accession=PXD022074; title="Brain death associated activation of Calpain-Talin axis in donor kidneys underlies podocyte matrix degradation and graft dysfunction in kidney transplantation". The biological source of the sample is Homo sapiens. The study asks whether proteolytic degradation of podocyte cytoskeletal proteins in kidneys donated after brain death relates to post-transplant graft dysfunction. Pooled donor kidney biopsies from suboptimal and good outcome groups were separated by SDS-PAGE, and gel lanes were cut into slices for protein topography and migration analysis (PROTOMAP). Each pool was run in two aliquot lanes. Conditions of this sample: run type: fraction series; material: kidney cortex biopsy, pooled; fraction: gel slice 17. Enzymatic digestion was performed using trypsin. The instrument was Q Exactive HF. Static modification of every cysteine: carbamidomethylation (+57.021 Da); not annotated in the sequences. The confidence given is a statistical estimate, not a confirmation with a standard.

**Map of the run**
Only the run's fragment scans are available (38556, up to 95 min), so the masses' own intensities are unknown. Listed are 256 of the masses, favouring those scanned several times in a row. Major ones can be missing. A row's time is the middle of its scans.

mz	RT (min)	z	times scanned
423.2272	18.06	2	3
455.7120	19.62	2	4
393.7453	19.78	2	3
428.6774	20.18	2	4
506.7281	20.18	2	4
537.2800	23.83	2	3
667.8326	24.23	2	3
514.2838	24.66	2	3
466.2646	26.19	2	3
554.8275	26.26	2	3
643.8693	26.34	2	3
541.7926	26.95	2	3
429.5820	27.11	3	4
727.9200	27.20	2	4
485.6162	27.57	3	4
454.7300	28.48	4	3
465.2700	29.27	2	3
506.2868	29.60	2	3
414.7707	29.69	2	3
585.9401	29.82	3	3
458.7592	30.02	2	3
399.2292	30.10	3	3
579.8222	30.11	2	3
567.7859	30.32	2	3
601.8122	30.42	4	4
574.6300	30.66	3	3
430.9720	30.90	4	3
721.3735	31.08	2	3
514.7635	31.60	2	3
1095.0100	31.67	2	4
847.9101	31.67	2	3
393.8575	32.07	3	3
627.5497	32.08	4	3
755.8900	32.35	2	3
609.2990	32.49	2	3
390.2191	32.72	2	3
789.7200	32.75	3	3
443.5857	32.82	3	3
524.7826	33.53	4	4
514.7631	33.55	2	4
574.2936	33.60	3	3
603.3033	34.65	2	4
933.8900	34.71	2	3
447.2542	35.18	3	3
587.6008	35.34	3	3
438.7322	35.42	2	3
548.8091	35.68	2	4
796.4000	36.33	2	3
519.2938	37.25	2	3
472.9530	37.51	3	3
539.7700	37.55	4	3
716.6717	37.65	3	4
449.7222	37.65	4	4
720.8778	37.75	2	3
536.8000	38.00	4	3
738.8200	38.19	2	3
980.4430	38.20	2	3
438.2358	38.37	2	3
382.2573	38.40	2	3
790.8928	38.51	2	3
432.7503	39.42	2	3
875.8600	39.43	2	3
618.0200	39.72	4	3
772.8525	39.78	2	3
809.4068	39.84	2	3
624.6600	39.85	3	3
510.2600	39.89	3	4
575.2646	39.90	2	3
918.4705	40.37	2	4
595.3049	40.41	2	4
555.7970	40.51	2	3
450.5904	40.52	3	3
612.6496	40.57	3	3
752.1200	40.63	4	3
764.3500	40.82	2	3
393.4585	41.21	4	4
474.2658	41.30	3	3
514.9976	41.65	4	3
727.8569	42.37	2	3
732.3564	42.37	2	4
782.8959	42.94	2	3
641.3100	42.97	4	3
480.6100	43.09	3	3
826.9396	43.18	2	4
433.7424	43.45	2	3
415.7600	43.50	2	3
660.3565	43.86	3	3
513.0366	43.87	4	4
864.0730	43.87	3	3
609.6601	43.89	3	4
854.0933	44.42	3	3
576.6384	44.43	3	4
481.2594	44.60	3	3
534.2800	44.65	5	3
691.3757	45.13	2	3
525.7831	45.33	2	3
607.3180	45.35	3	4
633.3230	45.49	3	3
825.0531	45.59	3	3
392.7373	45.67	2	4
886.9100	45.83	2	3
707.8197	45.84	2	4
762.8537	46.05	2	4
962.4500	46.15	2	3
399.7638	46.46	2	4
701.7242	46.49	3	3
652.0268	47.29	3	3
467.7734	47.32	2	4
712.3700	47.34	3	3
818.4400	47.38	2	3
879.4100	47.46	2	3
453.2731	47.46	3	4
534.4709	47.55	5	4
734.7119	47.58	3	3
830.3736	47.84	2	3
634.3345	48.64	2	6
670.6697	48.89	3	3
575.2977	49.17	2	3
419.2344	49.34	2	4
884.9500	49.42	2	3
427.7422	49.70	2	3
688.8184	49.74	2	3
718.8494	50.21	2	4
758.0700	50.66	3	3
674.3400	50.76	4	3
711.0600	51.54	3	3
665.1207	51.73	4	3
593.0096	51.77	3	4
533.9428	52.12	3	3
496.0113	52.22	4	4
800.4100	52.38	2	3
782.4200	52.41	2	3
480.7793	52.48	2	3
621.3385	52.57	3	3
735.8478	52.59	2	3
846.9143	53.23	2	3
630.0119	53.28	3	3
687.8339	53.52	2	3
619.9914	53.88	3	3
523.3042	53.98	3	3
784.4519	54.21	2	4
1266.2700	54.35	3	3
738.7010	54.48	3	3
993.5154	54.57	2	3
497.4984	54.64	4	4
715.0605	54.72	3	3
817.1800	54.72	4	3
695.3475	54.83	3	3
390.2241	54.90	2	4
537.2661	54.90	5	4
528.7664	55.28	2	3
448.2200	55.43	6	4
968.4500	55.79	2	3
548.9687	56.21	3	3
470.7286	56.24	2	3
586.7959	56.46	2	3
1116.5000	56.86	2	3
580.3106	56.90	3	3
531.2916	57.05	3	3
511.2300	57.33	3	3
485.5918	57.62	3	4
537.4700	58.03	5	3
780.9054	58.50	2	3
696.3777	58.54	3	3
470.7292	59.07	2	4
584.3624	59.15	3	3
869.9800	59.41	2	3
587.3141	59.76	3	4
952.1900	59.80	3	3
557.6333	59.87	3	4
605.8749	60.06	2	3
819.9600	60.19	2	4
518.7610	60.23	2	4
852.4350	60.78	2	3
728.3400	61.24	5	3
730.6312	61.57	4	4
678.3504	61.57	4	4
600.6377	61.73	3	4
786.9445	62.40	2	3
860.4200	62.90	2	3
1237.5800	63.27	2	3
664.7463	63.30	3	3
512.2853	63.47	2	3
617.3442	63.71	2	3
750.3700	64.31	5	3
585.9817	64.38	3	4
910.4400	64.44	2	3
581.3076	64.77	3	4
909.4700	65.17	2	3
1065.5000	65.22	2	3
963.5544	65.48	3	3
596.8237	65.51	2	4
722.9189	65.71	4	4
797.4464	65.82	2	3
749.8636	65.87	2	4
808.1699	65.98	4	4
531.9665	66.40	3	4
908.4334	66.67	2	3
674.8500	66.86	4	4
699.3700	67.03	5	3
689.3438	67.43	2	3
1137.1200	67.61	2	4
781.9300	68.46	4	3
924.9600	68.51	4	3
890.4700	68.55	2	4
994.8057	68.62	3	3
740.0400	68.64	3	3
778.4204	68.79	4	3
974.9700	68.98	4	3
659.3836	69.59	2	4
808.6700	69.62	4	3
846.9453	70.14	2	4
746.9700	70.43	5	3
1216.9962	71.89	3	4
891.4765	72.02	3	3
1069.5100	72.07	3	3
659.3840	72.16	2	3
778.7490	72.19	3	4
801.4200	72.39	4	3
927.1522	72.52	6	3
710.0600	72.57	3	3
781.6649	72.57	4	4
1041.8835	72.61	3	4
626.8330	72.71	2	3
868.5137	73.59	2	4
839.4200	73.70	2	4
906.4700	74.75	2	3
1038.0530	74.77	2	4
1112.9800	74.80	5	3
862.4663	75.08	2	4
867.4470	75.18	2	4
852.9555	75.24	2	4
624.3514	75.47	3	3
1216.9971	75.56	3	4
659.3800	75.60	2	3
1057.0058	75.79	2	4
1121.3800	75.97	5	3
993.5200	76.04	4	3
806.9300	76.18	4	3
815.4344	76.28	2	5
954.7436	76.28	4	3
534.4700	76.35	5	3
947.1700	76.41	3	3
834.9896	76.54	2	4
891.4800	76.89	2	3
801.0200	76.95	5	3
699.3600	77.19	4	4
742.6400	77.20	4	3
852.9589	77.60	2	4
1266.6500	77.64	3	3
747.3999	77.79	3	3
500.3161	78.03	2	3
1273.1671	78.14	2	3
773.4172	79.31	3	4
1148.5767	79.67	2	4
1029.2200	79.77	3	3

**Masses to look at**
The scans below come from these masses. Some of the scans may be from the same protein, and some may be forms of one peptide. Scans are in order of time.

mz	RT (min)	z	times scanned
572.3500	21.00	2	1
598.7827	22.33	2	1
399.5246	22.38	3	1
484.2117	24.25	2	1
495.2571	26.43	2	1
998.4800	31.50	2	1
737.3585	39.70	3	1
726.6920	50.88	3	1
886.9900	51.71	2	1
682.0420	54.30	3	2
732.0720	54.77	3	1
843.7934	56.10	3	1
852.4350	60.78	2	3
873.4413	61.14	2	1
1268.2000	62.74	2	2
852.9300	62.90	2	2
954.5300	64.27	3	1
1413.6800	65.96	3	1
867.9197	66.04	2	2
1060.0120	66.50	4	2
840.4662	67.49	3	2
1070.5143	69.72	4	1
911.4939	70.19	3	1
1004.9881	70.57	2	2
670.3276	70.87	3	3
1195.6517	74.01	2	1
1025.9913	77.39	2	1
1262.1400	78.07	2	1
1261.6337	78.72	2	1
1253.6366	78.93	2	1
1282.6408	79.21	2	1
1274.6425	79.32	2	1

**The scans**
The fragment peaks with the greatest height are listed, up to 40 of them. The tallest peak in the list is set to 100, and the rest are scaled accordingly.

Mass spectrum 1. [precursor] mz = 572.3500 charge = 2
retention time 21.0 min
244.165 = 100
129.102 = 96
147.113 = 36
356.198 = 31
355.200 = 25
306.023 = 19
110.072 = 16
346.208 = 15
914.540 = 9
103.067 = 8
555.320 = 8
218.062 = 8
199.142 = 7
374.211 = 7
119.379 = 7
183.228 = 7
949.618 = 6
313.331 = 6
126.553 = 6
Plausible peptides: no reliable match

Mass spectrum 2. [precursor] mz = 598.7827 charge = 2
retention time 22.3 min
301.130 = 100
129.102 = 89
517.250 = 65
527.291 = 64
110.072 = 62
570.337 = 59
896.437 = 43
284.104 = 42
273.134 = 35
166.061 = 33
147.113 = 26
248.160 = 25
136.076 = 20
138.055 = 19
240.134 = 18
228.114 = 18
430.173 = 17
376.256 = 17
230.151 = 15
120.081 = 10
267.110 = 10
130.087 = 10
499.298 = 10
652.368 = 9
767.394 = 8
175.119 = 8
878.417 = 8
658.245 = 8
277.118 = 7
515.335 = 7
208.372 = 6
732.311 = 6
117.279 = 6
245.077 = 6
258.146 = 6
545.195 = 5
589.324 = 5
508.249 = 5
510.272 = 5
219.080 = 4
Plausible peptides:
#1 YHEDFEKTK [almost certain]
Ion assignments: 110.072 (imm H), 120.081 (imm F), 129.102 (y1-18), 130.087 (y1-17), 136.076 (imm Y), 147.113 (y1), 230.151 (y2-18), 240.134 (internal EK-18), 245.077 (internal ED), 248.160 (y2), 258.146 (internal EK), 267.110 (internal HE), 273.134 (a2), 277.118 (internal FE), 301.130 (b2), 376.256 (y3), 430.173 (b3), 508.249 (y8-18^2), 517.250 (y8^2), 545.195 (b4), 652.368 (y5), 767.394 (y6), 878.417 (y7-18), 896.437 (y7)

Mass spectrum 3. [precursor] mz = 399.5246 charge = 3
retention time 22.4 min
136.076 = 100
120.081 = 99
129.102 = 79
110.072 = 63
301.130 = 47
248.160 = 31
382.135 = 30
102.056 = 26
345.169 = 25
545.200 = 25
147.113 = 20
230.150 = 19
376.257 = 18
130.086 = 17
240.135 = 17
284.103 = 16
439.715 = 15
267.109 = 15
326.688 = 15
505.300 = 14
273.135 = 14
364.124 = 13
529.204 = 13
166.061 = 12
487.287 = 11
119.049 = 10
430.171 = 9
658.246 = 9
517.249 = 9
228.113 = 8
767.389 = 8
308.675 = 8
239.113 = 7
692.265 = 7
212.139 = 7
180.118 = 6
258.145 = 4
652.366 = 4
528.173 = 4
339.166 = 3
Same neutral mass as scan 2, at another charge and at about the same time. The peaks in common include scan 2's b3, b4, y1, y2, y3, y5, y6 and y8^2.
Plausible peptides:
#1 YHEDFEKTK [almost certain]
Ion assignments: 102.056 (imm E), 110.072 (imm H), 120.081 (imm F), 129.102 (y1-18), 130.086 (y1-17), 136.076 (imm Y), 147.113 (y1), 180.118 (y3-17^2), 230.150 (y2-18), 239.113 (internal HE-28), 240.135 (internal EK-18), 248.160 (y2), 258.145 (internal EK), 267.109 (internal HE), 273.135 (a2), 301.130 (b2), 326.688 (y5^2), 345.169 (y8^3), 364.124 (internal HED-18), 376.257 (y3), 382.135 (internal HED), 430.171 (b3), 439.715 (y7-18^2), 487.287 (y4-18), 505.300 (y4), 517.249 (y8^2), 529.204 (internal HEDF), 545.200 (b4), 652.366 (y5), 692.265 (b5), 767.389 (y6)

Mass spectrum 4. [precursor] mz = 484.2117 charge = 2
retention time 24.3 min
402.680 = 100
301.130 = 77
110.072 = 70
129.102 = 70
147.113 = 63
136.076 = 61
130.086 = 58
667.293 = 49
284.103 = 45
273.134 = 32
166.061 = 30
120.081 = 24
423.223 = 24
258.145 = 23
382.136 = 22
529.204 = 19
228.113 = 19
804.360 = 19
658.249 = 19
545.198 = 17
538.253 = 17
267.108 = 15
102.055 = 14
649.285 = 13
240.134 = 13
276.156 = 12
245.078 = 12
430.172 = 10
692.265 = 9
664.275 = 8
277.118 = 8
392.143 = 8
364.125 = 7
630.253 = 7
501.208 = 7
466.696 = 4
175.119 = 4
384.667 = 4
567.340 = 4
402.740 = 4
Against scan 2, this peptide measures about 229.14 Da lighter. The peaks in common include scan 2's b2, b3, b4 and y1. Shifted by that mass, divided by the ion's charge: that scan's y5 to 423.223 (y3 here), y6 to 538.253 (y4 here), y7 to 667.293 (y5 here), y8^2 to 402.680 (y6^2 here).
Plausible peptides:
#1 YHEDFEK [almost certain]
Ion assignments: 102.055 (imm E), 110.072 (imm H), 120.081 (imm F), 129.102 (y1-18), 130.086 (y1-17), 136.076 (imm Y), 147.113 (y1), 245.078 (internal ED), 258.145 (y2-18), 267.108 (internal HE), 273.134 (a2), 276.156 (y2), 277.118 (internal FE), 301.130 (b2), 364.125 (internal HED-18), 382.136 (internal HED), 392.143 (internal EDF), 402.680 (y6^2), 423.223 (y3), 430.172 (b3), 529.204 (internal HEDF), 538.253 (y4), 545.198 (b4), 649.285 (y5-18), 664.275 (a5), 667.293 (y5), 692.265 (b5), 804.360 (y6)

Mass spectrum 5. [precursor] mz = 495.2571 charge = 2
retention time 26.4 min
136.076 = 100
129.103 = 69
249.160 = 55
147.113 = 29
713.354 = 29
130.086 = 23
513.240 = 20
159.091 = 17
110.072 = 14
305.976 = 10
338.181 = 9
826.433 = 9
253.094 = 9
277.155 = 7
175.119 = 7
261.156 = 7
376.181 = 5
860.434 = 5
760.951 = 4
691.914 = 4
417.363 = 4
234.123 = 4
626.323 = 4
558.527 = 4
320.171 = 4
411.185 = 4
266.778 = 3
Plausible peptides:
#1 YLSLHDNK [almost certain]
Ion assignments: 110.072 (imm H), 129.103 (y1-18), 130.086 (y1-17), 136.076 (imm Y), 147.113 (y1), 249.160 (a2), 253.094 (internal HD), 261.156 (y2), 277.155 (b2), 320.171 (internal SLH-18), 338.181 (internal SLH), 376.181 (y3), 513.240 (y4), 626.323 (y5), 713.354 (y6), 826.433 (y7)

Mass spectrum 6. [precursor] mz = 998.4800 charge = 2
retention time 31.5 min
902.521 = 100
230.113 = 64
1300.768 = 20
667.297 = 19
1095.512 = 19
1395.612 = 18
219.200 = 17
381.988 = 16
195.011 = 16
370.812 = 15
Plausible peptides:
#1 TQEQISNVKYHEDFEK at M+1 [about even]
Ion assignments: 230.113 (b2), 667.297 (y5), 1095.512 (y8)

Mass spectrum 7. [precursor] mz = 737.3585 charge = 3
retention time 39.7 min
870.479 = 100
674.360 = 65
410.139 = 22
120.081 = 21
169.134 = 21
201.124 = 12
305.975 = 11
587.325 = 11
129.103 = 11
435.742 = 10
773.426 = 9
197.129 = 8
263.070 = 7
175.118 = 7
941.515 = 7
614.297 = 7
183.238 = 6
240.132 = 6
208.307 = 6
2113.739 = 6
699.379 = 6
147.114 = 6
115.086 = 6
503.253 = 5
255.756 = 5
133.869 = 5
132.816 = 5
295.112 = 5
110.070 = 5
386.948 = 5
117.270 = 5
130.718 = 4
Plausible peptides:
#1 EVEKM[Oxidation]GAVFM[Oxidation]DAPVSGGVGAAR [highly likely]
Ion assignments: 120.081 (imm F), 169.134 (internal PV-28), 175.118 (y1), 197.129 (internal PV), 201.124 (a2), 263.070 (internal M[Oxidation]D), 295.112 (internal FM[Oxidation]), 410.139 (internal FM[Oxidation]D), 435.742 (y10^2), 587.325 (y7), 674.360 (y8), 773.426 (y9), 870.479 (y10), 941.515 (y11)

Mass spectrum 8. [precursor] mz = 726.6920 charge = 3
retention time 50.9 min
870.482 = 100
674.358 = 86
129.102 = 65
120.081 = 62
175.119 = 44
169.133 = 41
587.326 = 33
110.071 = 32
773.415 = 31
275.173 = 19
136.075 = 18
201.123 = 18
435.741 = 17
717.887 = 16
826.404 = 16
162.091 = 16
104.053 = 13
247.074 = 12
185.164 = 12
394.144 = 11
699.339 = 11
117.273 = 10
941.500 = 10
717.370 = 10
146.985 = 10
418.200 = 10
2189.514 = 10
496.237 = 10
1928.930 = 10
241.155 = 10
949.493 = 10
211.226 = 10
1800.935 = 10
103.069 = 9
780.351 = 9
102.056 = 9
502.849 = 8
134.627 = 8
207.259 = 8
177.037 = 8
Relative to scan 7, this peptide measures about 32.00 Da lighter. Recurring here: scan 7's y1, y7, y8, y9, y10, y10^2 and y11.
Plausible peptides:
#1 EVEKMGAVFMDAPVSGGVGAAR [highly likely]
Ion assignments: 102.056 (a1), 104.053 (imm M), 120.081 (imm F), 175.119 (y1), 201.123 (a2), 247.074 (internal MD), 394.144 (internal FMD), 435.741 (y10^2), 587.326 (y7), 674.358 (y8), 717.370 (y15^2), 773.415 (y9), 826.404 (b8-18), 870.482 (y10), 941.500 (y11)

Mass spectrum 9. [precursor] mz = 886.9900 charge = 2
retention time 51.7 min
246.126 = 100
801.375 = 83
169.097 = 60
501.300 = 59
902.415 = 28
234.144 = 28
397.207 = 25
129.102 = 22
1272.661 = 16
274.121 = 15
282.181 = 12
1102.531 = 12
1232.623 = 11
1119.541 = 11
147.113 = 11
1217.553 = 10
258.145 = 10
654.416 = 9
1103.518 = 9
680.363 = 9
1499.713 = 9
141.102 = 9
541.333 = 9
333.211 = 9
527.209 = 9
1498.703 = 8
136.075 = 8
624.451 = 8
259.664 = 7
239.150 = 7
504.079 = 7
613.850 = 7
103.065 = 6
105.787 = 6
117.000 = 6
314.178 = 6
Plausible peptides: unidentified

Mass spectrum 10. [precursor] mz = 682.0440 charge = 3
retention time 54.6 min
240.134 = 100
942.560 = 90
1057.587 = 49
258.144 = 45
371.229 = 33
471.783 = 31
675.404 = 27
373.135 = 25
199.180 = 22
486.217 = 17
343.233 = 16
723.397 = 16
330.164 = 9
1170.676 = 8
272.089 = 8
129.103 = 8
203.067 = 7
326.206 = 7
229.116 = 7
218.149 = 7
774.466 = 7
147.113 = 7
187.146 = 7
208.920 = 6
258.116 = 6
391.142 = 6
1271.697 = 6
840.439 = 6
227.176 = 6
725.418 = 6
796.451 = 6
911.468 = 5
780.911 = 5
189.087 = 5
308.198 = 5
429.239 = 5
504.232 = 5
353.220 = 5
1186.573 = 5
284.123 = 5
Plausible peptides:
#1 GSLLIDSSTIDPAVSKELAK [almost certain]
Ion assignments: 129.103 (y1-18), 147.113 (y1), 189.087 (internal ST), 199.180 (internal LL-28), 203.067 (internal DS), 218.149 (y2), 227.176 (internal LL), 229.116 (internal ID), 240.134 (b3-18), 258.144 (b3), 284.123 (internal DPA), 330.164 (internal TID), 343.233 (a4), 353.220 (b4-18), 371.229 (b4), 391.142 (internal DSST), 471.783 (y9^2), 675.404 (y6), 723.397 (y14^2), 774.466 (y7), 780.911 (y15^2), 942.560 (y9), 1057.587 (y10), 1170.676 (y11), 1271.697 (y12)

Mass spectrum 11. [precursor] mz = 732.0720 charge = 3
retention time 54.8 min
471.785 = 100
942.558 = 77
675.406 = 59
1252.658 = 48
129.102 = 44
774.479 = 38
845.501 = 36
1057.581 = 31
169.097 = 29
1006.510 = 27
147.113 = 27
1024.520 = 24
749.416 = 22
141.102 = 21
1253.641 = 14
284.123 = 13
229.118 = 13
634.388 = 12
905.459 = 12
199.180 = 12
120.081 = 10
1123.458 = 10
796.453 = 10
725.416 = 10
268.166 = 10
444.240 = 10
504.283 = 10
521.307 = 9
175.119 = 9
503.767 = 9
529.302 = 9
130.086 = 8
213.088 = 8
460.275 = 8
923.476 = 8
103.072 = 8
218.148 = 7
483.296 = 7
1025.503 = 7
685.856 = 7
Plausible peptides: unassigned

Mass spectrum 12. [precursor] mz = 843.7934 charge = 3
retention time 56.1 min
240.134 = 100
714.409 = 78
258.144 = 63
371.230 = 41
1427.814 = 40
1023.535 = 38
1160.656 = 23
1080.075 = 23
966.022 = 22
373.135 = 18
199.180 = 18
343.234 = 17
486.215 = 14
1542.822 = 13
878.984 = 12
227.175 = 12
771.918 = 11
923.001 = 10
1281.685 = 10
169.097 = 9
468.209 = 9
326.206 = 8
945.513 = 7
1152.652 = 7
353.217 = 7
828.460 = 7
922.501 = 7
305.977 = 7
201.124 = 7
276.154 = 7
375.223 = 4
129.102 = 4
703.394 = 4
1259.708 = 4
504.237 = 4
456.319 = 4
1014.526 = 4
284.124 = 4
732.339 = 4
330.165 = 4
Compared with scan 10, this peptide measures about 485.25 Da heavier. Recurring here: that scan's b3 and b4. Shifted by that mass, divided by the ion's charge: scan 10's y2 to 703.394 (y6 here), y6 to 1160.656 (y10 here), y7 to 1259.708 (y11 here), y9 to 1427.814 (y13 here), y9^2 to 714.409 (y13^2 here).
Plausible peptides:
#1 GSLLIDSSTIDPAVSKELAKEVEK [almost certain]
Ion assignments: 129.102 (y1-18), 169.097 (internal PA), 199.180 (internal LL-28), 201.124 (internal SL), 227.175 (internal LL), 240.134 (b3-18), 258.144 (b3), 276.154 (y2), 284.124 (internal DPA), 330.165 (internal TID), 343.234 (a4), 353.217 (b4-18), 371.230 (b4), 375.223 (y3), 703.394 (y6), 714.409 (y13^2), 771.918 (y14^2), 828.460 (y15^2), 878.984 (y16^2), 922.501 (y17^2), 923.001 (y17^2 isotope), 945.513 (y8), 966.022 (y18^2), 1014.526 (y19-18^2), 1023.535 (y19^2), 1080.075 (y20^2), 1160.656 (y10), 1259.708 (y11), 1427.814 (y13), 1542.822 (y14)

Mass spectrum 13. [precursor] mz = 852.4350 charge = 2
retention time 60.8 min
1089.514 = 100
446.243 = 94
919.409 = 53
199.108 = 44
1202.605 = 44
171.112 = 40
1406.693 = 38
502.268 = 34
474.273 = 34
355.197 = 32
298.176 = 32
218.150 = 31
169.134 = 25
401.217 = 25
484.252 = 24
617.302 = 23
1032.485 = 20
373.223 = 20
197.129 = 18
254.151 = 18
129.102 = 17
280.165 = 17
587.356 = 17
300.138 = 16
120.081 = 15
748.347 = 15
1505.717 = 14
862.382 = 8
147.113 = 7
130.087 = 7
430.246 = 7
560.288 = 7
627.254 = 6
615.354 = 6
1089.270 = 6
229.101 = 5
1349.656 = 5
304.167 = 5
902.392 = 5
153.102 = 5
Plausible peptides:
#1 TPVGFIGLGNMGNPMAK [almost certain]
Ion assignments: 120.081 (imm F), 129.102 (y1-18), 130.087 (y1-17), 147.113 (y1), 169.134 (internal PV-28), 171.112 (a2), 197.129 (internal PV), 199.108 (b2), 218.150 (y2), 229.101 (internal PM), 254.151 (internal PVG), 280.165 (b3-18), 298.176 (b3), 300.138 (internal PMA), 304.167 (internal VGF), 355.197 (b4), 401.217 (internal PVGF), 446.243 (y4), 474.273 (a5), 484.252 (b5-18), 502.268 (b5), 560.288 (y5), 587.356 (a6), 615.354 (b6), 617.302 (y6), 748.347 (y7), 862.382 (y8), 902.392 (y9-17), 919.409 (y9), 1032.485 (y10), 1089.514 (y11), 1202.605 (y12), 1349.656 (y13), 1406.693 (y14)

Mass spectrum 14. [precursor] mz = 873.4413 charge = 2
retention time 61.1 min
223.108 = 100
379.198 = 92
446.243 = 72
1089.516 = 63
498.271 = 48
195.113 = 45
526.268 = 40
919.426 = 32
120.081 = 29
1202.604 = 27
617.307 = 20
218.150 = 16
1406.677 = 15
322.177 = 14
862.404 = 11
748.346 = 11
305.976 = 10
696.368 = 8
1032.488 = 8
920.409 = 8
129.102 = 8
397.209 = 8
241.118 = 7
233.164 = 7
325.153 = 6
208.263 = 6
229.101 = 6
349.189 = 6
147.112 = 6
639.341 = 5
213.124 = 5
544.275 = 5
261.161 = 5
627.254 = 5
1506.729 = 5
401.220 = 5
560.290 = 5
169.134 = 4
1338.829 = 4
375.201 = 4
Against scan 13, this peptide measures about 42.01 Da heavier. Shared peaks include that scan's y4, y5, y6, y7, y10, y11, y12 and y14. Shifted by that mass: scan 13's b2 to 241.118, b4 to 397.209, b5 to 544.275.
Plausible peptides:
#1 [Acetyl]-TPVGFIGLGNMGNPMAK [more likely than not]
Ion assignments: 120.081 (imm F), 129.102 (y1-18), 147.112 (y1), 213.124 (a2), 218.150 (y2), 223.108 (b2-18), 229.101 (internal PM), 233.164 (internal FI-28), 241.118 (b2), 261.161 (internal FI), 322.177 (b3-18), 349.189 (y3), 375.201 (internal GFIG), 379.198 (b4-18), 397.209 (b4), 401.220 (internal PVGF), 446.243 (y4), 526.268 (b5-18), 544.275 (b5), 560.290 (y5), 617.307 (y6), 639.341 (b6-18), 696.368 (b7-18), 748.346 (y7), 1032.488 (y10), 1089.516 (y11), 1202.604 (y12), 1406.677 (y14)

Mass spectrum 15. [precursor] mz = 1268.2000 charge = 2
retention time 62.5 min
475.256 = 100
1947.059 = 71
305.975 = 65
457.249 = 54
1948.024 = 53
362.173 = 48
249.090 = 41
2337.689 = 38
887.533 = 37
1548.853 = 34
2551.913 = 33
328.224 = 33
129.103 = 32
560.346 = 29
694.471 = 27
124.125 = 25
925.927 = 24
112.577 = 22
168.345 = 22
Plausible peptides:
#1 IITM[Oxidation]LPTSINAIEAYSGANGILKK at M+1 [about even]
Ion assignments: 129.103 (y1-18), 249.090 (internal TM[Oxidation]), 328.224 (b3), 362.173 (internal ITM[Oxidation]), 457.249 (b4-18), 475.256 (b4), 887.533 (y9), 1548.853 (y15), 1947.059 (y19)

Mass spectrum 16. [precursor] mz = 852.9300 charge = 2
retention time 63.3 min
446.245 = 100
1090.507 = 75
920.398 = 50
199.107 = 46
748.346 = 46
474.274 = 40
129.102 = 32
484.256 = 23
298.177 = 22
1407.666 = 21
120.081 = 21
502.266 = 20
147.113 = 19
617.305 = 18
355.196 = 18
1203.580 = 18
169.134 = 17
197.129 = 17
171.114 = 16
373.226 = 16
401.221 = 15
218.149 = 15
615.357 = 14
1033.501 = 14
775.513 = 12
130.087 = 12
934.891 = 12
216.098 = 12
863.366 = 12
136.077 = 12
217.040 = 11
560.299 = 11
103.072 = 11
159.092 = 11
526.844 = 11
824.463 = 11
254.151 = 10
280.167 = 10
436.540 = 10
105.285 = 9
Relative to scan 13, this peptide measures about 0.99 Da heavier. The peaks in common include scan 13's b4, b5, b6, y1, y2, y4, y6 and y7. Moved by the same mass: that scan's y8 to 863.366, y9 to 920.398, y11 to 1090.507, y12 to 1203.580, y14 to 1407.666.
Plausible peptides:
#1 TPVGFIGLGN[Deamidated]MGNPMAK [almost certain]
Ion assignments: 120.081 (imm F), 129.102 (y1-18), 130.087 (y1-17), 147.113 (y1), 169.134 (internal PV-28), 171.114 (a2), 197.129 (internal PV), 199.107 (b2), 218.149 (y2), 254.151 (internal PVG), 280.167 (b3-18), 298.177 (b3), 355.196 (b4), 446.245 (y4), 474.274 (a5), 484.256 (b5-18), 502.266 (b5), 615.357 (b6), 617.305 (y6), 748.346 (y7), 824.463 (b9-18), 863.366 (y8), 920.398 (y9), 1090.507 (y11), 1203.580 (y12), 1407.666 (y14)

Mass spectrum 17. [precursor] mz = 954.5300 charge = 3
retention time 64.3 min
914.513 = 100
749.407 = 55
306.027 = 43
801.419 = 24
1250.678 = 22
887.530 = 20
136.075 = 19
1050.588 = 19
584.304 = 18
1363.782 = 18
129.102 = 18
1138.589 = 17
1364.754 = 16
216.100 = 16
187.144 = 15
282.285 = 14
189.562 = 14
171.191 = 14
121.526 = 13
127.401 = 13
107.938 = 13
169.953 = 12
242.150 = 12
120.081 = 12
Plausible peptides:
#1 ADRIITMLPTSINAIEAYSGANGILKK at M+1 [about even]
Ion assignments: 129.102 (y1-18), 136.075 (imm Y), 216.100 (internal SGA), 584.304 (internal PTSINA), 749.407 (b14^2), 801.419 (b7), 887.530 (y9), 914.513 (b8), 1050.588 (y10), 1250.678 (y12), 1363.782 (y13)

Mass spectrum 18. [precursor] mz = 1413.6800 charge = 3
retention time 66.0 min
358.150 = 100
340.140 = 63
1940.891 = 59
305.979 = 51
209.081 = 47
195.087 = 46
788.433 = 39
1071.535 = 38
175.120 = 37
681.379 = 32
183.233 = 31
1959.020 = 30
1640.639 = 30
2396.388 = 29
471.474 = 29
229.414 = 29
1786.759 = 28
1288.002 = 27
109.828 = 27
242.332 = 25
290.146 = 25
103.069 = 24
Plausible peptides:
#1 HGYPLIIYDVFPDACKEFQDAGEQVVSSPADVAEKADR at M+2 [about even]
Ion assignments: 175.120 (y1), 195.087 (b2), 290.146 (y2), 340.140 (b3-18), 358.150 (b3), 681.379 (b6), 788.433 (y7), 1071.535 (y10)

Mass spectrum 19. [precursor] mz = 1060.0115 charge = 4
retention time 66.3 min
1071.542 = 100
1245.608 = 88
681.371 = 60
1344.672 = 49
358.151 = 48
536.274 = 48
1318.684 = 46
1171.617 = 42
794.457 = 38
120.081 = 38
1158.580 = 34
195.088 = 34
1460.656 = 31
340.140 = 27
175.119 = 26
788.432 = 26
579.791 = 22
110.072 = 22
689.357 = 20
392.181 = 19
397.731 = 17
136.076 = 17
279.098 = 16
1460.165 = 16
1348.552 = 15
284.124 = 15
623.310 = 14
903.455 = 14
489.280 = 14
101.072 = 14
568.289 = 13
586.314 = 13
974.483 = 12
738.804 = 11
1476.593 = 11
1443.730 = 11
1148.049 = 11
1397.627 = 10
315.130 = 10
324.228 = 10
Plausible peptides:
#1 HGYPLIIYDVFPDACKEFQDAGEQVVSSPADVAEKADR [highly likely]
Ion assignments: 101.072 (imm Q), 110.072 (imm H), 120.081 (imm F), 136.076 (imm Y), 175.119 (y1), 195.088 (b2), 279.098 (internal YD), 284.124 (internal PDA), 315.130 (internal QDA), 324.228 (internal PLI), 340.140 (b3-18), 358.151 (b3), 392.181 (internal IYD), 397.731 (b7^2), 489.280 (y4), 536.274 (y10^2), 568.289 (b5), 579.791 (y11^2), 586.314 (b10^2), 623.310 (y12^2), 681.371 (b6), 689.357 (y6), 788.432 (y7), 794.457 (b7), 903.455 (y8), 974.483 (y9), 1071.542 (y10), 1158.580 (y11), 1171.617 (b10), 1245.608 (y12), 1318.684 (b11), 1344.672 (y13), 1443.730 (y14), 1460.165 (y27^2), 1460.656 (y27^2 isotope)

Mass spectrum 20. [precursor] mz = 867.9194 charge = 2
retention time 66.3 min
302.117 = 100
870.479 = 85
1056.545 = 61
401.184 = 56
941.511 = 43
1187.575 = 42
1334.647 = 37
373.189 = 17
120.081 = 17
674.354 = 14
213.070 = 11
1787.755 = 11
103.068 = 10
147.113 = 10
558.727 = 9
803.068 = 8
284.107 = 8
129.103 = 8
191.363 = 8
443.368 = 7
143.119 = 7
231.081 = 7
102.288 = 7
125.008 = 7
Plausible peptides:
#1 [Acetyl]-MGAVFMDAPVSGGVGAAR [less likely]
Ion assignments: 120.081 (imm F), 213.070 (b2-18), 231.081 (b2), 284.107 (b3-18), 302.117 (b3), 373.189 (a4), 401.184 (b4), 674.354 (y8), 870.479 (y10), 941.511 (y11), 1056.545 (y12), 1187.575 (y13), 1334.647 (y14)

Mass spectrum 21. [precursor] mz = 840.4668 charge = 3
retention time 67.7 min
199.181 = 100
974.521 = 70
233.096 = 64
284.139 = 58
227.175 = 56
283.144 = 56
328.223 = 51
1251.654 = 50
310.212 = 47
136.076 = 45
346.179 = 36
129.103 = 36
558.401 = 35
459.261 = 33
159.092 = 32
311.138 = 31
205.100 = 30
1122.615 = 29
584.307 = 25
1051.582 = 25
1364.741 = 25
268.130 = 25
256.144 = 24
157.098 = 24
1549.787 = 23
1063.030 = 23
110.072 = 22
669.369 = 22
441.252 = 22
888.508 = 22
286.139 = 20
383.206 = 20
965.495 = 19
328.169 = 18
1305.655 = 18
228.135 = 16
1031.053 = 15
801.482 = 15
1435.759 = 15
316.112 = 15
Plausible peptides:
#1 IITMLPTSINAIEAYSGAN[Deamidated]GILKK [highly likely]
Ion assignments: 129.103 (y1-18), 136.076 (imm Y), 199.181 (a2), 205.100 (internal TM-28), 227.175 (b2), 228.135 (internal IN), 233.096 (internal TM), 268.130 (internal PTS-18), 286.139 (internal PTS), 310.212 (b3-18), 328.169 (internal ITM-18), 328.223 (b3), 346.179 (internal ITM), 441.252 (b4-18), 459.261 (b4), 558.401 (y5), 584.307 (internal PTSINA), 801.482 (y8), 888.508 (y9), 974.521 (y19^2), 1031.053 (y20^2), 1051.582 (y10), 1122.615 (y11), 1251.654 (y12), 1364.741 (y13)

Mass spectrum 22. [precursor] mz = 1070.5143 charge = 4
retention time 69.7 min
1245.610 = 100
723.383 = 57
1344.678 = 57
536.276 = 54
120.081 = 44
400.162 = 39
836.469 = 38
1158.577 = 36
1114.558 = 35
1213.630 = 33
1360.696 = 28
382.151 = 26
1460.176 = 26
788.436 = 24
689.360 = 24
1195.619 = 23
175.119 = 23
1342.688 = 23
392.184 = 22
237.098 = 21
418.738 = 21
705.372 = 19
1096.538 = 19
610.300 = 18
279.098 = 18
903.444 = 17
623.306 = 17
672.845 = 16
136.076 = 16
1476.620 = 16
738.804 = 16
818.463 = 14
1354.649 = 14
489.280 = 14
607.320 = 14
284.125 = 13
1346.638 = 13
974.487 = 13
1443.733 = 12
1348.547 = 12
Compared with scan 19, the neutral mass is about 42.01 Da heavier. The peaks in common include scan 19's y6, y9, y10^2, y11, y12, y12^2, y13 and y27^2. Moved by the same mass: scan 19's b2 to 237.098, b3 to 400.162, b5 to 610.300, b6 to 723.383, b7 to 836.469.
Plausible peptides:
#1 [Acetyl]-HGYPLIIYDVFPDACKEFQDAGEQVVSSPADVAEKADR [about even]
Ion assignments: 120.081 (imm F), 136.076 (imm Y), 175.119 (y1), 237.098 (b2), 279.098 (internal YD), 284.125 (internal PDA), 382.151 (b3-18), 392.184 (internal IYD), 400.162 (b3), 418.738 (b7^2), 489.280 (y4), 536.276 (y10^2), 607.320 (b10^2), 610.300 (b5), 623.306 (y12^2), 672.845 (y13^2), 689.360 (y6), 705.372 (b6-18), 723.383 (b6), 818.463 (b7-18), 836.469 (b7), 974.487 (y9), 1114.558 (b9), 1158.577 (y11), 1195.619 (b10-18), 1213.630 (b10), 1245.610 (y12), 1342.688 (b11-18), 1344.678 (y13), 1360.696 (b11), 1460.176 (y27^2)

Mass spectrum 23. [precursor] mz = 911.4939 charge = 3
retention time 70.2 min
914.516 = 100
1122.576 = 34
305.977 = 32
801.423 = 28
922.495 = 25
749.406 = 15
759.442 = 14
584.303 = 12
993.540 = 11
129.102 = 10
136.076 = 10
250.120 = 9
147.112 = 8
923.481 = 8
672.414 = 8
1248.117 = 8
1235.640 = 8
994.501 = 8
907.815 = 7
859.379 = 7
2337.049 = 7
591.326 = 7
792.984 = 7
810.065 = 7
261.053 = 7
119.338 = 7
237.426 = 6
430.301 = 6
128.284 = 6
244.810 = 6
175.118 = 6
Plausible peptides:
#1 ADRIITMLPTSINAIEAYSGANGILK [highly likely]
Ion assignments: 129.102 (y1-18), 136.076 (imm Y), 147.112 (y1), 430.301 (y4), 584.303 (internal PTSINA), 591.326 (b11-18^2), 672.414 (y7), 749.406 (b14^2), 759.442 (y8), 801.423 (b7), 914.516 (b8), 922.495 (y9), 993.540 (y10), 1122.576 (y11), 1235.640 (y12)

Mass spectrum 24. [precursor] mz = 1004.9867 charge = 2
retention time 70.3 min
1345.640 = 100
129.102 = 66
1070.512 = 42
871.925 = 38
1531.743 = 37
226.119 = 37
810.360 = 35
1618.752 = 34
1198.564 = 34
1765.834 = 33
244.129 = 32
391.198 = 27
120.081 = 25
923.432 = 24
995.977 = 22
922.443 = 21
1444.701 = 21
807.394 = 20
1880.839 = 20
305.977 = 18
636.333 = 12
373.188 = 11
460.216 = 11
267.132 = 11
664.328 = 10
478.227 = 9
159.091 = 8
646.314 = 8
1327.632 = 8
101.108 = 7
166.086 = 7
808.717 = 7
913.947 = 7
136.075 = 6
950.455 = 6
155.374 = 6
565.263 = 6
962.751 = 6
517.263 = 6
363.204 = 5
Plausible peptides:
#1 KDFSSVFQFLREEETF [almost certain]
Ion assignments: 101.108 (a1), 120.081 (imm F), 166.086 (y1), 226.119 (b2-18), 244.129 (b2), 267.132 (y2), 363.204 (a3), 373.188 (b3-18), 391.198 (b3), 460.216 (b4-18), 478.227 (b4), 565.263 (b5), 636.333 (a6), 646.314 (b6-18), 664.328 (b6), 807.394 (b13^2), 810.360 (y6), 871.925 (b14^2), 913.947 (b15-17^2), 922.443 (b15^2), 923.432 (y7), 995.977 (prec-18^2), 1070.512 (y8), 1198.564 (y9), 1327.632 (y10-18), 1345.640 (y10), 1444.701 (y11), 1531.743 (y12), 1618.752 (y13), 1765.834 (y14), 1880.839 (y15)

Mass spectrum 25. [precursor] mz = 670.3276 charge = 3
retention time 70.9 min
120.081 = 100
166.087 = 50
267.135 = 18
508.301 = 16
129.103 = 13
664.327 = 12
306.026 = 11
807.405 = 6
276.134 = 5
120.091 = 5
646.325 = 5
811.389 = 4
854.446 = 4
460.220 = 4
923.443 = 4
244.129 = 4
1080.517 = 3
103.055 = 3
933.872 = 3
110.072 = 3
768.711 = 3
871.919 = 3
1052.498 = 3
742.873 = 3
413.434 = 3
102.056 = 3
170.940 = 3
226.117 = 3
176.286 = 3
Same neutral mass as scan 24, at another charge. The peaks in common include scan 24's b2, b6, b13^2, b14^2, y1, y2 and y7.
Plausible peptides:
#1 KDFSSVFQFLREEETF [almost certain]
Ion assignments: 102.056 (imm E), 120.081 (imm F), 166.087 (y1), 226.117 (b2-18), 244.129 (b2), 267.135 (y2), 276.134 (internal FQ), 460.220 (b4-18), 646.325 (b6-18), 664.327 (b6), 742.873 (b12^2), 807.405 (b13^2), 811.389 (b7), 871.919 (b14^2), 923.443 (y7), 1052.498 (y8-18)

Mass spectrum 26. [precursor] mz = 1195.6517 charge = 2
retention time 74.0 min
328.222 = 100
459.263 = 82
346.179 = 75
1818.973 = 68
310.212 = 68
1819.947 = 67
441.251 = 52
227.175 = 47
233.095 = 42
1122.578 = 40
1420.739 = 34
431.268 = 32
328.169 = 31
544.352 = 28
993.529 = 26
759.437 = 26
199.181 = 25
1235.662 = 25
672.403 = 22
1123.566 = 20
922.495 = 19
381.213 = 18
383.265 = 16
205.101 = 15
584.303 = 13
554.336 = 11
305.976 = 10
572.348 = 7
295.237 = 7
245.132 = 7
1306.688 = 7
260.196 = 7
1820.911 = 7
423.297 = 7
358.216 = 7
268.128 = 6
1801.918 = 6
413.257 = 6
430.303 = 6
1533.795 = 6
Against scan 23, this peptide measures about 342.17 Da lighter. Recurring here: that scan's y4, y7, y8, y9, y10, y11 and y12. Shifted by that mass: scan 23's b7 to 459.263 (b4 here), b8 to 572.348 (b5 here).
Plausible peptides:
#1 IITMLPTSINAIEAYSGANGILK [almost certain]
Ion assignments: 199.181 (a2), 205.101 (internal TM-28), 227.175 (b2), 233.095 (internal TM), 245.132 (internal ML), 260.196 (y2), 310.212 (b3-18), 328.169 (internal ITM-18), 328.222 (b3), 346.179 (internal ITM), 430.303 (y4), 431.268 (a4), 441.251 (b4-18), 459.263 (b4), 544.352 (y5), 554.336 (b5-18), 572.348 (b5), 584.303 (internal PTSINA), 672.403 (y7), 759.437 (y8), 922.495 (y9), 993.529 (y10), 1122.578 (y11), 1235.662 (y12), 1306.688 (y13), 1420.739 (y14), 1801.918 (y18-17), 1818.973 (y18)

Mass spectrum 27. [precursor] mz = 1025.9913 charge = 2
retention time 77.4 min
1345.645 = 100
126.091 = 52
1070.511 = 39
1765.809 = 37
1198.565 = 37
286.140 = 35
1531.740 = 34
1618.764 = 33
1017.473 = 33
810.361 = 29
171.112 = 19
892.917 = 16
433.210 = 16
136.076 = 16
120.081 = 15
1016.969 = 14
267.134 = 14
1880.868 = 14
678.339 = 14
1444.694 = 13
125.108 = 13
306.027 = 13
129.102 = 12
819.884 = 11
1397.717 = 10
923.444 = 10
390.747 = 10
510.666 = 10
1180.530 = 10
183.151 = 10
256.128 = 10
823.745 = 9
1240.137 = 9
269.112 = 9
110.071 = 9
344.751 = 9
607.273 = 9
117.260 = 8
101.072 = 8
Relative to scan 25, this peptide measures about 42.01 Da heavier. The peaks in common include that scan's y2 and y7. Shifted by that mass, divided by the ion's charge: that scan's b2 to 286.140, b14^2 to 892.917.
Plausible peptides:
#1 [Acetyl]-KDFSSVFQFLREEETF [highly likely]
Ion assignments: 101.072 (imm Q), 120.081 (imm F), 171.112 (b1), 267.134 (y2), 269.112 (b2-17), 286.140 (b2), 433.210 (b3), 607.273 (b5), 810.361 (y6), 819.884 (b13-17^2), 892.917 (b14^2), 923.444 (y7), 1016.969 (prec-18^2), 1017.473 (prec-17^2), 1070.511 (y8), 1198.565 (y9), 1345.645 (y10), 1397.717 (b11), 1444.694 (y11), 1531.740 (y12), 1618.764 (y13), 1765.809 (y14), 1880.868 (y15)

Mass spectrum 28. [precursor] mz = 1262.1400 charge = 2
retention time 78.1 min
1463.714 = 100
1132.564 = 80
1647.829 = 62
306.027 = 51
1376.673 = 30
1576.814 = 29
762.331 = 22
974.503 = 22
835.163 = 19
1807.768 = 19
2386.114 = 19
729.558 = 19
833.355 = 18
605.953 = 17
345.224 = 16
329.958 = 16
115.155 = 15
Plausible peptides:
#1 ICNNM[Oxidation]LLAISMIGTAEAMNLGIR at M+1 [highly likely]
Ion assignments: 345.224 (y3), 762.331 (b6), 974.503 (y9), 1132.564 (y11), 1376.673 (y13), 1463.714 (y14), 1576.814 (y15), 1647.829 (y16)

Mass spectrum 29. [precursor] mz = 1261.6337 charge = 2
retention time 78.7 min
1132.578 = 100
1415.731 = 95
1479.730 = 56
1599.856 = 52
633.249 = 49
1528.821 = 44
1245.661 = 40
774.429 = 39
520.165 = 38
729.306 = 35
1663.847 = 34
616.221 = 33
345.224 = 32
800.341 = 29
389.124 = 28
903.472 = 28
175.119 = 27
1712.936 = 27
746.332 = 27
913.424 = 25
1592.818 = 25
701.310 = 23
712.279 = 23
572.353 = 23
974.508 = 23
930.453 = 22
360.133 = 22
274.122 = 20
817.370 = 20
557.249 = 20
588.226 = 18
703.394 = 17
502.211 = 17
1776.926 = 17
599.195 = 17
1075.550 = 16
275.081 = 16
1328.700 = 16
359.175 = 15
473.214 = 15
Plausible peptides:
#1 ICNNMLLAISM[Oxidation]IGTAEAMNLGIR [almost certain]
Ion assignments: 175.119 (y1), 274.122 (b2), 275.081 (internal CN), 345.224 (y3), 359.175 (internal NML), 360.133 (internal NNM), 389.124 (internal CNN), 473.214 (internal NNML), 502.211 (b4), 520.165 (internal CNNM), 572.353 (y5), 616.221 (b5-17), 633.249 (b5), 703.394 (y6), 729.306 (b6-17), 746.332 (b6), 774.429 (y7), 903.472 (y8), 913.424 (b8-17), 930.453 (b8), 974.508 (y9), 1075.550 (y10), 1132.578 (y11), 1245.661 (y12), 1328.700 (y13-64), 1415.731 (y14-64), 1479.730 (y14), 1528.821 (y15-64), 1592.818 (y15), 1599.856 (y16-64), 1663.847 (y16), 1712.936 (y17-64), 1776.926 (y17)

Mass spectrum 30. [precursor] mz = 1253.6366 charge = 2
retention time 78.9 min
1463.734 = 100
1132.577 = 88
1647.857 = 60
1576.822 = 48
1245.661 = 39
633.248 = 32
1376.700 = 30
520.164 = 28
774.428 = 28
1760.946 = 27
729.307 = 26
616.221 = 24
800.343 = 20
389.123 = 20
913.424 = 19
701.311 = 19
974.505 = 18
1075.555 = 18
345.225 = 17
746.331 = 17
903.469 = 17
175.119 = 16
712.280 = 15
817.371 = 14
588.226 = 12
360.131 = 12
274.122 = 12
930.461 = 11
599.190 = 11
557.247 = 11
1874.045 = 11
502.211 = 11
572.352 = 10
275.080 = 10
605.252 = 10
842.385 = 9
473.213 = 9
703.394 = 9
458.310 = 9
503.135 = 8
Against scan 29, the neutral mass is about 15.99 Da lighter. The peaks in common include that scan's y5, y6, y7, y8, y9, y10, y11 and y12. Moved by the same mass: that scan's y14 to 1463.734, y15 to 1576.822, y16 to 1647.857, y17 to 1760.946.
Plausible peptides:
#1 ICNNMLLAISMIGTAEAMNLGIR [almost certain]
Ion assignments: 175.119 (y1), 274.122 (b2), 275.080 (internal CN), 345.225 (y3), 360.131 (internal NNM), 389.123 (internal CNN), 458.310 (y4), 502.211 (b4), 520.164 (internal CNNM), 572.352 (y5), 605.252 (a5), 616.221 (b5-17), 633.248 (b5), 703.394 (y6), 729.307 (b6-17), 746.331 (b6), 774.428 (y7), 842.385 (b7-17), 903.469 (y8), 913.424 (b8-17), 930.461 (b8), 974.505 (y9), 1075.555 (y10), 1132.577 (y11), 1245.661 (y12), 1376.700 (y13), 1463.734 (y14), 1576.822 (y15), 1647.857 (y16), 1760.946 (y17)

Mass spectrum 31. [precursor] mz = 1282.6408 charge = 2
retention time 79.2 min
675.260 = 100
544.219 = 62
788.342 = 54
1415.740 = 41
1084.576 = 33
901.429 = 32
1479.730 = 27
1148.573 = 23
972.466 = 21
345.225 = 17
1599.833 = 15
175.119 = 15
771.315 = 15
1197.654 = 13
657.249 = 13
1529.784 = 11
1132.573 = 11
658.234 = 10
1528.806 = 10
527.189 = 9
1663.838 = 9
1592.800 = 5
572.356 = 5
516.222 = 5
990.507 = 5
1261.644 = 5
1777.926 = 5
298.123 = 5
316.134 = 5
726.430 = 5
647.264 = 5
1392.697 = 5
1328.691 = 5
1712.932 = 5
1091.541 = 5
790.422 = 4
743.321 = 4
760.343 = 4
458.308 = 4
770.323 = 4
Against scan 29, the neutral mass is about 42.01 Da heavier. Recurring here: that scan's y1, y3, y5, y14, y15 and y16. Shifted by that mass: that scan's b2 to 316.134, b4 to 544.219, b5 to 675.260, b6 to 788.342, b8 to 972.466.
Plausible peptides:
#1 [Acetyl]-ICNNMLLAISMIGTAEAM[Oxidation]NLGIR [highly likely]
Ion assignments: 175.119 (y1), 298.123 (b2-18), 316.134 (b2), 345.225 (y3), 458.308 (y4), 516.222 (a4), 527.189 (b4-17), 544.219 (b4), 572.356 (y5), 647.264 (a5), 657.249 (b5-18), 658.234 (b5-17), 675.260 (b5), 726.430 (y7-64), 760.343 (a6), 770.323 (b6-18), 771.315 (b6-17), 788.342 (b6), 790.422 (y7), 901.429 (b7), 972.466 (b8), 990.507 (y9), 1084.576 (y11-64), 1091.541 (y10), 1148.573 (y11), 1197.654 (y12-64), 1261.644 (y12), 1392.697 (y13), 1415.740 (y14-64), 1479.730 (y14), 1592.800 (y15), 1663.838 (y16), 1712.932 (y17-64)

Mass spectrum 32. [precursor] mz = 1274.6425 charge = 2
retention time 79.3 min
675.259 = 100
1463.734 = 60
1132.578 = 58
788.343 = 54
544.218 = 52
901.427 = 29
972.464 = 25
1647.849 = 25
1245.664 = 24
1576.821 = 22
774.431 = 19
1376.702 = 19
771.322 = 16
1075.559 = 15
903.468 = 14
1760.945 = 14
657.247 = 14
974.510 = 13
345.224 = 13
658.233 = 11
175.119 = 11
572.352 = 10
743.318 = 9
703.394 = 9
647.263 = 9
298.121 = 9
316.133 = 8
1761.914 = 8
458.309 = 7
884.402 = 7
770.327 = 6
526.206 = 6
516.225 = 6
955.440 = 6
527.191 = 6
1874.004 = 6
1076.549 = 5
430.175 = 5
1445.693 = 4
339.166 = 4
Against scan 31, this peptide measures about 16.00 Da lighter. The peaks in common include that scan's b5, b6, b7, b8, y1, y3, y4 and y5. Shifted by that mass: that scan's y7 to 774.431, y9 to 974.510, y10 to 1075.559, y11 to 1132.578, y12 to 1245.664.
Plausible peptides:
#1 [Acetyl]-ICNNMLLAISMIGTAEAMNLGIR [more likely than not]
Ion assignments: 175.119 (y1), 298.121 (b2-18), 316.133 (b2), 345.224 (y3), 430.175 (b3), 458.309 (y4), 516.225 (a4), 526.206 (b4-18), 527.191 (b4-17), 544.218 (b4), 572.352 (y5), 647.263 (a5), 657.247 (b5-18), 658.233 (b5-17), 675.259 (b5), 703.394 (y6), 770.327 (b6-18), 771.322 (b6-17), 774.431 (y7), 788.343 (b6), 884.402 (b7-17), 901.427 (b7), 903.468 (y8), 955.440 (b8-17), 972.464 (b8), 974.510 (y9), 1075.559 (y10), 1132.578 (y11), 1245.664 (y12), 1376.702 (y13), 1463.734 (y14), 1576.821 (y15), 1647.849 (y16), 1760.945 (y17)

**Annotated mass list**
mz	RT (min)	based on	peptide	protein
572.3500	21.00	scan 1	unlabelled	-
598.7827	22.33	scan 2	YHEDFEKTK	NEBL (or a close relative)
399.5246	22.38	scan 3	YHEDFEKTK	NEBL (or a close relative)
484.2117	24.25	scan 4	YHEDFEK	NEBL (or a close relative)
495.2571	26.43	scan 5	YLSLHDNK	WDR82
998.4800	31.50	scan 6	TQEQISNVKYHEDFEK at M+1 (uncertain)	NEBL, if the peptide is right
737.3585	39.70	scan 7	EVEKM[Oxidation]GAVFM[Oxidation]DAPVSGGVGAAR	HIBADH
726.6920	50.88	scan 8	EVEKMGAVFMDAPVSGGVGAAR	HIBADH
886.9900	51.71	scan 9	unlabelled	-
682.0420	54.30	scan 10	GSLLIDSSTIDPAVSKELAK	HIBADH
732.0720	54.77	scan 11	unlabelled	-
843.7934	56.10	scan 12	GSLLIDSSTIDPAVSKELAKEVEK	HIBADH
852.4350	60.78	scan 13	TPVGFIGLGNMGNPMAK	HIBADH
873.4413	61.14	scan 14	[Acetyl]-TPVGFIGLGNMGNPMAK (uncertain)	HIBADH, if the peptide is right
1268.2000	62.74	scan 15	IITM[Oxidation]LPTSINAIEAYSGANGILKK at M+1 (uncertain)	HIBADH, if the peptide is right
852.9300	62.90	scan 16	TPVGFIGLGN[Deamidated]MGNPMAK	HIBADH
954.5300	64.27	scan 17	ADRIITMLPTSINAIEAYSGANGILKK at M+1 (uncertain)	HIBADH, if the peptide is right
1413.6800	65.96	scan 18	HGYPLIIYDVFPDACKEFQDAGEQVVSSPADVAEKADR at M+2 (uncertain)	HIBADH, if the peptide is right
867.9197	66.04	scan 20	[Acetyl]-MGAVFMDAPVSGGVGAAR (only a guess)	HIBADH, if the peptide is right
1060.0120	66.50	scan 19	HGYPLIIYDVFPDACKEFQDAGEQVVSSPADVAEKADR	HIBADH
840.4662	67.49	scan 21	IITMLPTSINAIEAYSGAN[Deamidated]GILKK	HIBADH
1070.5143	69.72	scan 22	[Acetyl]-HGYPLIIYDVFPDACKEFQDAGEQVVSSPADVAEKADR (uncertain)	HIBADH, if the peptide is right
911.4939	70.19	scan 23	ADRIITMLPTSINAIEAYSGANGILK	HIBADH
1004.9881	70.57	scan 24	KDFSSVFQFLREEETF	HIBADH
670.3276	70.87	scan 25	KDFSSVFQFLREEETF	HIBADH
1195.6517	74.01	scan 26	IITMLPTSINAIEAYSGANGILK	HIBADH
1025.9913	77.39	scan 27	[Acetyl]-KDFSSVFQFLREEETF	HIBADH
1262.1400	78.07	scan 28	ICNNM[Oxidation]LLAISMIGTAEAMNLGIR at M+1	HIBADH
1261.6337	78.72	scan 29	ICNNMLLAISM[Oxidation]IGTAEAMNLGIR	HIBADH
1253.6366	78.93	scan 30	ICNNMLLAISMIGTAEAMNLGIR	HIBADH
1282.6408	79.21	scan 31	[Acetyl]-ICNNMLLAISMIGTAEAM[Oxidation]NLGIR	HIBADH
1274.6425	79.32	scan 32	[Acetyl]-ICNNMLLAISMIGTAEAMNLGIR (uncertain)	HIBADH, if the peptide is right

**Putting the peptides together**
- Scans 2, 3 and 4: 2 peptides of Isoform 2 of Nebulette (NEBL, O76041-2). These scans cover residues 122-130 of its 270 residues. Each could also come from a close relative. Scan 6 may belong here too.
- Scans 7, 8, 10, 12, 13, 16, 19, 21, 23, 24, 25, 26, 27, 28, 29, 30 and 31: 10 peptides of 3-hydroxyisobutyrate dehydrogenase, mitochondrial (HIBADH, P31937). These scans cover residues 40-56, 61-122, 126-167, 210-232 and 321-336 of its 336 residues. Scans 14, 15, 17, 18, 20, 22 and 32 may belong here too.